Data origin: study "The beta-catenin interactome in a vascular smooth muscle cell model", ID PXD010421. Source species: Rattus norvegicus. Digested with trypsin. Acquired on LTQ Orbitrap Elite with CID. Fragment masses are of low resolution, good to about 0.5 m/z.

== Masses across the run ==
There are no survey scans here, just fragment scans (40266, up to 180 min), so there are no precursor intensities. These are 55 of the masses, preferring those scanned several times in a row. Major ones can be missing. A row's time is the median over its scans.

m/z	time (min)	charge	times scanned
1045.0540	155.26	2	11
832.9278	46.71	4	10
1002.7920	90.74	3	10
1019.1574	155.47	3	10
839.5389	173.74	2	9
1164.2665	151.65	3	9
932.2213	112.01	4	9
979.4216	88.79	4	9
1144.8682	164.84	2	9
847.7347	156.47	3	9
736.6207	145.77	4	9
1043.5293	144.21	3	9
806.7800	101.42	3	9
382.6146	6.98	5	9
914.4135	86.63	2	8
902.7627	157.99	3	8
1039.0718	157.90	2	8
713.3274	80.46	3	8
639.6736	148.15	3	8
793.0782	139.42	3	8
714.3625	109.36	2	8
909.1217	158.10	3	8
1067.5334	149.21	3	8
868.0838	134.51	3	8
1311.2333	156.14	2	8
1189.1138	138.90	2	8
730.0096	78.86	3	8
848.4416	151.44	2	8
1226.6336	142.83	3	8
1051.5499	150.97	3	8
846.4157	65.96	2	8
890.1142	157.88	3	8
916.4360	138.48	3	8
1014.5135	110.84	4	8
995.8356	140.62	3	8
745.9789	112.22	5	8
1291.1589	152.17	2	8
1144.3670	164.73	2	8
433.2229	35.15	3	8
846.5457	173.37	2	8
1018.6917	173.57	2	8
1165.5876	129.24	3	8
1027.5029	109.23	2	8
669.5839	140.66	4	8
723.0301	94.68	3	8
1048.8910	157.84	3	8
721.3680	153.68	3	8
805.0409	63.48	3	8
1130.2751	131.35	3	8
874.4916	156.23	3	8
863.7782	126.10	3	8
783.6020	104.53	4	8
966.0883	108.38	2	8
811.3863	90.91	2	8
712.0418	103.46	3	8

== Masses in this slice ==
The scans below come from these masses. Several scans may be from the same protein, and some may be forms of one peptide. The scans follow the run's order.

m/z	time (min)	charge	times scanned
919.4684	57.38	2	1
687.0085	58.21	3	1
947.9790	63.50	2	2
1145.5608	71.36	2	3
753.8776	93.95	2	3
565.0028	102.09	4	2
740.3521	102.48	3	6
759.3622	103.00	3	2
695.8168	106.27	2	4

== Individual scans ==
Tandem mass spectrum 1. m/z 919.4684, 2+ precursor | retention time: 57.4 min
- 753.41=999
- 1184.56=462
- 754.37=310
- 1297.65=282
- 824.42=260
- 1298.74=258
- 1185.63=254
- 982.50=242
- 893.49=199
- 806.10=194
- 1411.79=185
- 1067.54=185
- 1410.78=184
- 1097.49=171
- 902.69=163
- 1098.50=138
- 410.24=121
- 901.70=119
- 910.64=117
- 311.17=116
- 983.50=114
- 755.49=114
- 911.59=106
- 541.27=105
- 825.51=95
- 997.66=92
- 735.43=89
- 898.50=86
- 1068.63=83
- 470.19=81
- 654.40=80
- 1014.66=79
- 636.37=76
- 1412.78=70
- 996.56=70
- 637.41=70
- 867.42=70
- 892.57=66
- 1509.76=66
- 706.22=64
Interpretation: NLTVILSDASAPGEGEHK
Estimated probability: 99%
Annotation:
b3-H2O: 311.17
b4-H2O: 410.24
y4: 470.19
b5: 541.27
b6-H2O: 636.37
b6: 654.40
y14++: 706.22
y7-H2O: 735.43
y7: 753.41
y7 isotope: 754.37
y16++: 806.10
y8: 824.42
y8 isotope: 825.51
y9-H2O: 893.49
parent-H2O++: 910.64
y10: 982.50
y10 isotope: 983.50
b10-H2O: 996.56
b10: 1014.66
b11-H2O: 1067.54
y11: 1097.49
y11 isotope: 1098.50
y12: 1184.56
y12 isotope: 1185.63
y13: 1297.65
y13 isotope: 1298.74
y14: 1410.78
y14 isotope: 1411.79
y15: 1509.76

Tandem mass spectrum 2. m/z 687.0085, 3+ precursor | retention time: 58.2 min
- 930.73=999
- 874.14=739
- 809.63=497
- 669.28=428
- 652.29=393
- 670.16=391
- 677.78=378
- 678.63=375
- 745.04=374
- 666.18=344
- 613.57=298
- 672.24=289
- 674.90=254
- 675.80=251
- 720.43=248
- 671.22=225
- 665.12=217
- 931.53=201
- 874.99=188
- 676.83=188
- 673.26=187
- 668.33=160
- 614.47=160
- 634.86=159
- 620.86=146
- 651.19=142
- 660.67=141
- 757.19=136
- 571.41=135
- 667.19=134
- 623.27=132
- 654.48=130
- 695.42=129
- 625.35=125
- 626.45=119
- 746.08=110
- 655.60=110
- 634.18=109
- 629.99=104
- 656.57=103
Interpretation: [+57.0215]-AALEEVYPDLTPEENRR
Estimated probability: 35%
Annotation:
b6-H2O: 652.29
y11++: 695.42
y12++: 745.04
y13++: 809.63
y14++: 874.14
y15++: 930.73

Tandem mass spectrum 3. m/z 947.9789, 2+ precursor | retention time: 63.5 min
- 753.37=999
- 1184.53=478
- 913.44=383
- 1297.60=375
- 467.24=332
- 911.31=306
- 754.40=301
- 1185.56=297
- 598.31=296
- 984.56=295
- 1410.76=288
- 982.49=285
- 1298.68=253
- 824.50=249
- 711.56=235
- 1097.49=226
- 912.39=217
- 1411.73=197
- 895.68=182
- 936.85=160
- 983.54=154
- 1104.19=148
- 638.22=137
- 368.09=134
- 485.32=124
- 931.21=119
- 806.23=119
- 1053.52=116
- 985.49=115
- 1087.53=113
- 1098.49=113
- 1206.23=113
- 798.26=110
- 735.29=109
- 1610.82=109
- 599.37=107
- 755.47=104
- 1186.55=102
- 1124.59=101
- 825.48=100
Compared with scan 1, this peptide measures about 57.02 Da heavier. Shared peaks include that scan's y7, y8, y10, y11, y12, y13 and y14. Moved by the same mass: scan 1's b5 to 598.31, b6 to 711.56.
Interpretation: [+57.0215]-NLTVILSDASAPGEGEHK
Estimated probability: 75%
Annotation:
b3-H2O: 368.09
b4-H2O: 467.24
b4: 485.32
b5: 598.31
y6-H2O: 638.22
b6: 711.56
y7-H2O: 735.29
y7: 753.37
y7 isotope: 754.40
y8: 824.50
y8 isotope: 825.48
y9: 911.31
y9 isotope: 912.39
b8: 913.44
y10: 982.49
y10 isotope: 983.54
b9: 984.56
b9 isotope: 985.49
b10-H2O: 1053.52
y11: 1097.49
y11 isotope: 1098.49
b11-H2O: 1124.59
y12: 1184.53
y12 isotope: 1185.56
y13: 1297.60
y13 isotope: 1298.68
y14: 1410.76
y14 isotope: 1411.73
y16: 1610.82

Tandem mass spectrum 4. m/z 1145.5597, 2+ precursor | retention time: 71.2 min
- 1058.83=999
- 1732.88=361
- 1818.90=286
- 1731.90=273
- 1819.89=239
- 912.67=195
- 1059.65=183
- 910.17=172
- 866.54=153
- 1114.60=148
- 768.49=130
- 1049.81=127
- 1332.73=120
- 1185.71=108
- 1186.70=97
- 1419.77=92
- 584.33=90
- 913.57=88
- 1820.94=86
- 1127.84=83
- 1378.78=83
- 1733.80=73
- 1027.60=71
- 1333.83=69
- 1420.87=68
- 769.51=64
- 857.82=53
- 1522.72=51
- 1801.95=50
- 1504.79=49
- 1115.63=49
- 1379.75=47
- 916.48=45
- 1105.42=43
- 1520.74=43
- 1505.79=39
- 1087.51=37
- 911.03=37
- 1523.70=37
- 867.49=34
Interpretation: SSPSISPNTSFASDGSPSPLGGLK
Estimated probability: 99%
Annotation:
y6: 584.33
y8: 768.49
y8 isotope: 769.51
y18++: 866.54
y19++: 910.17
y10: 912.67
y10 isotope: 913.57
y11: 1027.60
y22-H2O++: 1049.81
y22++: 1058.83
b11-H2O: 1087.51
b11: 1105.42
y12: 1114.60
y12 isotope: 1115.63
y13: 1185.71
y13 isotope: 1186.70
y14: 1332.73
y14 isotope: 1333.83
b14: 1378.78
b14 isotope: 1379.75
y15: 1419.77
y15 isotope: 1420.87
b16-H2O: 1504.79
y16: 1520.74
b16: 1522.72
b16 isotope: 1523.70
y18: 1731.90
y18 isotope: 1732.88
y19-NH3: 1801.95
y19: 1818.90
y19 isotope: 1819.89

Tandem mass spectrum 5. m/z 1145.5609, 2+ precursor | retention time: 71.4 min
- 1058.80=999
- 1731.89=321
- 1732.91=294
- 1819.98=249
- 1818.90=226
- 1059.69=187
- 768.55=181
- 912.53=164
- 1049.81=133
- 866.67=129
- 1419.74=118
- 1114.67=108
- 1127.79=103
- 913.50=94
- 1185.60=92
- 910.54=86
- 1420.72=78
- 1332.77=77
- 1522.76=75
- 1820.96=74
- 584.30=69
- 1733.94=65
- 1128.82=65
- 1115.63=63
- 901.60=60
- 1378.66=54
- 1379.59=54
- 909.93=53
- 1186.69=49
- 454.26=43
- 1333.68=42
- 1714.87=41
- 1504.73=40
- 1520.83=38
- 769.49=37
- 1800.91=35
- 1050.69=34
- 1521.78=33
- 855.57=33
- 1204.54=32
The same precursor as scan 4 and at about the same time. Shared peaks include that scan's y14, y15, y16, y18, y18++, y19, y19++ and y22++.
Interpretation: SSPSISPNTSFASDGSPSPLGGLK
Estimated probability: 99%
Annotation:
b5-H2O: 454.26
y8: 768.55
y8 isotope: 769.49
y9: 855.57
y18++: 866.67
y19++: 909.93
y10: 912.53
y10 isotope: 913.50
y22-H2O++: 1049.81
y22++: 1058.80
y12: 1114.67
y12 isotope: 1115.63
y13: 1185.60
y13 isotope: 1186.69
y14: 1332.77
y14 isotope: 1333.68
b14: 1378.66
b14 isotope: 1379.59
y15: 1419.74
y15 isotope: 1420.72
b16-H2O: 1504.73
y16: 1520.83
y16 isotope: 1521.78
b16: 1522.76
y18-NH3: 1714.87
y18: 1731.89
y18 isotope: 1732.91
y19-H2O: 1800.91
y19: 1818.90
y19 isotope: 1819.98

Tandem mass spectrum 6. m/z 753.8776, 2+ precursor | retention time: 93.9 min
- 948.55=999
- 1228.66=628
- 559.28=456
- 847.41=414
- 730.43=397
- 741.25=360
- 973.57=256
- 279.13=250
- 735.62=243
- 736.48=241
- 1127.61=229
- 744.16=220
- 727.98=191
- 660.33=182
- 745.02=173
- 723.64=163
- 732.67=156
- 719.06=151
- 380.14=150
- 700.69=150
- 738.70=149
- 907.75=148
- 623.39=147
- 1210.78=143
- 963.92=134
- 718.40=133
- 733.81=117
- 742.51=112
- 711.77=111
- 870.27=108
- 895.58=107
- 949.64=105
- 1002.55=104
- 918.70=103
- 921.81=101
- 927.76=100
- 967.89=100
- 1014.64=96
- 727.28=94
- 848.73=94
Interpretation: DQPAFTPSGILTPY
Estimated probability: 90%
Annotation:
y2: 279.13
y3: 380.14
b5: 559.28
b6: 660.33
y8: 847.41
y9: 948.55
y9 isotope: 949.64
b10: 1014.64
b11: 1127.61
b12: 1228.66

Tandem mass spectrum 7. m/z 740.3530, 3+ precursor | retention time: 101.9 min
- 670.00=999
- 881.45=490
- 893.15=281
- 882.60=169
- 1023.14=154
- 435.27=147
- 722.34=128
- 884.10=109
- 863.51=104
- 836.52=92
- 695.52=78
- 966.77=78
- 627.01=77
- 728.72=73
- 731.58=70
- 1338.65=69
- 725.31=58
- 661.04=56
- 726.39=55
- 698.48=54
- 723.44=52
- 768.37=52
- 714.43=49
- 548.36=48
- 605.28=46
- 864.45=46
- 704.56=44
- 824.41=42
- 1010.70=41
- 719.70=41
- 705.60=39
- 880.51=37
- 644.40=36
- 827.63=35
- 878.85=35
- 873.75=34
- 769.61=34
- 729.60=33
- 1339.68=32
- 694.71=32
Interpretation: HDELADSLPC[+57.0215]AEGEFIFLR
Estimated probability: 99%
Annotation:
y3: 435.27
y4: 548.36
b11++: 605.28
y11++ or b12++: 670.00
y5: 695.52
b13++: 698.48
b7: 768.37
y6: 824.41
b15++: 836.52
b8 or y7: 881.45
b16-H2O++: 884.10
b16++: 893.15
y8: 1010.70
b18++: 1023.14

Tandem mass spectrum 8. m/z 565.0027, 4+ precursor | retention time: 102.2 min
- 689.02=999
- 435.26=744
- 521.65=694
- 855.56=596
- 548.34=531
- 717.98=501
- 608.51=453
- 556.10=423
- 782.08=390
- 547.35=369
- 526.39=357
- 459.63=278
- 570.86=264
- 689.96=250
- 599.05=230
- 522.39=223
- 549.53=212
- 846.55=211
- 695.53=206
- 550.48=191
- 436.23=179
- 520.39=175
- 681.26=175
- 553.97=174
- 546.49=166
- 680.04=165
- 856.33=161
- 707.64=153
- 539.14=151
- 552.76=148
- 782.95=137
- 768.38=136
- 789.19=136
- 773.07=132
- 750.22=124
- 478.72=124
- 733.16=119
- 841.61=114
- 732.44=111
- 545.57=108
Interpretation: HDELADSLPC[+57.0215]AEGEFIFLR with a calcium ion in place of two protons (+37.947 Da) (unlocalised)
Estimated probability: 40%
Annotation:
y3: 435.26
y3 isotope: 436.23
y4: 548.34
y4 isotope: 549.53
b6: 681.26
y11++ or b12++: 689.02
y5: 695.53
b7-H2O: 750.22
b7: 768.38
b14++: 782.08
y13++: 789.19
y14++ or b15-H2O++: 846.55
b15++: 855.56

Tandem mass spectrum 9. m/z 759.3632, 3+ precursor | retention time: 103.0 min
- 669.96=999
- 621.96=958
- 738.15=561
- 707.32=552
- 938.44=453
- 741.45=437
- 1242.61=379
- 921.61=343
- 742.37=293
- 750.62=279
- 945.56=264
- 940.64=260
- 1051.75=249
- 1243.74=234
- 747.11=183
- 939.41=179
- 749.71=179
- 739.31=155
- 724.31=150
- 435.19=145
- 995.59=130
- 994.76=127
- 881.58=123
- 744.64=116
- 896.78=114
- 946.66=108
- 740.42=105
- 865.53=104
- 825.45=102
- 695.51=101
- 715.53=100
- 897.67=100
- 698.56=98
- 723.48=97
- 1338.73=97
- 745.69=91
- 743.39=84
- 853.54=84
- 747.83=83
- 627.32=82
Interpretation: [+57.0215]-HDELADSLPC[+57.0215]AEGEFIFLR
Estimated probability: 35%
Annotation:
y3: 435.19
y11++: 669.96
y5: 695.51
b12++: 698.56
b6: 738.15
b6 isotope: 739.31
b7: 825.45
y7: 881.58
b16++: 921.61
b8: 938.44
b8 isotope: 939.41
b17++: 994.76
b18++: 1051.75
y11: 1338.73

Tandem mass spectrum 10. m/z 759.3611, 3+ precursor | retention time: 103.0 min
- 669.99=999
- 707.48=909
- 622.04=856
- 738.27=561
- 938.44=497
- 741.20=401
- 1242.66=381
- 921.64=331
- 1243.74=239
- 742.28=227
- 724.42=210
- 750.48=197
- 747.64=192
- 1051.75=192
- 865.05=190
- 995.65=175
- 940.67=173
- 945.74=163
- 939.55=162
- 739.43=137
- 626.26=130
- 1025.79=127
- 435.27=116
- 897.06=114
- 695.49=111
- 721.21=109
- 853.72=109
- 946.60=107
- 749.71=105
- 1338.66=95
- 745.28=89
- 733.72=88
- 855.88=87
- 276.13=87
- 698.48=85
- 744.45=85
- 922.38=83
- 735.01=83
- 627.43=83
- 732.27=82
Interpretation: no reliable match

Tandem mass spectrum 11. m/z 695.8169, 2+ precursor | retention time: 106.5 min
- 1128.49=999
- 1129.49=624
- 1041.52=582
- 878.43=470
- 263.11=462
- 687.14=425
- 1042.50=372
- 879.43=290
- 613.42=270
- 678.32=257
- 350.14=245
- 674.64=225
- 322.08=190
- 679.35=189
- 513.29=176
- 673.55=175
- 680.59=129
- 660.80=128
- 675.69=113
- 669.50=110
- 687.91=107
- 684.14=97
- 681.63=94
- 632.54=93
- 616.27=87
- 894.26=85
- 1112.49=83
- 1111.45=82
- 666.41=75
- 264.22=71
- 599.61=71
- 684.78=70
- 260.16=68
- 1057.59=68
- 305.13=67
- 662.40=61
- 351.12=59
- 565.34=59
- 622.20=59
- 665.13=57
Interpretation: WYYPFHYAPF
Estimated probability: 99%
Annotation:
y2: 263.11
a2: 322.08
b2: 350.14
b2 isotope: 351.12
b3: 513.29
b9++: 613.42
y5-H2O: 616.27
parent-H2O++: 687.14
y7: 878.43
y7 isotope: 879.43
b6: 894.26
y8: 1041.52
y8 isotope: 1042.50
b7: 1057.59
b8: 1128.49
b8 isotope: 1129.49

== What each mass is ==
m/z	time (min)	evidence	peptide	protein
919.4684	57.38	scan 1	NLTVILSDASAPGEGEHK	Xrn2
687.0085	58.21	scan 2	[+57.0215]-AALEEVYPDLTPEENRR (only a guess)	Xrn2, if the peptide is right
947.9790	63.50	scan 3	[+57.0215]-NLTVILSDASAPGEGEHK (uncertain)	Xrn2, if the peptide is right
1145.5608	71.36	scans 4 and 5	SSPSISPNTSFASDGSPSPLGGLK	Xrn2
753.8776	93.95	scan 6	DQPAFTPSGILTPY	Xrn2
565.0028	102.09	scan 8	HDELADSLPC[+57.0215]AEGEFIFLR and a calcium ion in place of two protons (+37.947 Da), position not fixed by the fragments (only a guess)	Xrn2, if the peptide is right
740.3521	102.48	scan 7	HDELADSLPC[+57.0215]AEGEFIFLR	Xrn2
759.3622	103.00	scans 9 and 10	[+57.0215]-HDELADSLPC[+57.0215]AEGEFIFLR (only a guess)	Xrn2, if the peptide is right
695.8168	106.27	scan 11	WYYPFHYAPF	Xrn2

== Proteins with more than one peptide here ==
- Scans 1, 4, 5, 6, 7 and 11: 5 peptides of 5'-3' exoribonuclease (Xrn2, A6K799). These scans cover residues 190-207, 287-305, 428-441, 470-493 and 562-571 of its 951 residues. Scans 2, 3, 8 and 9 may belong here too.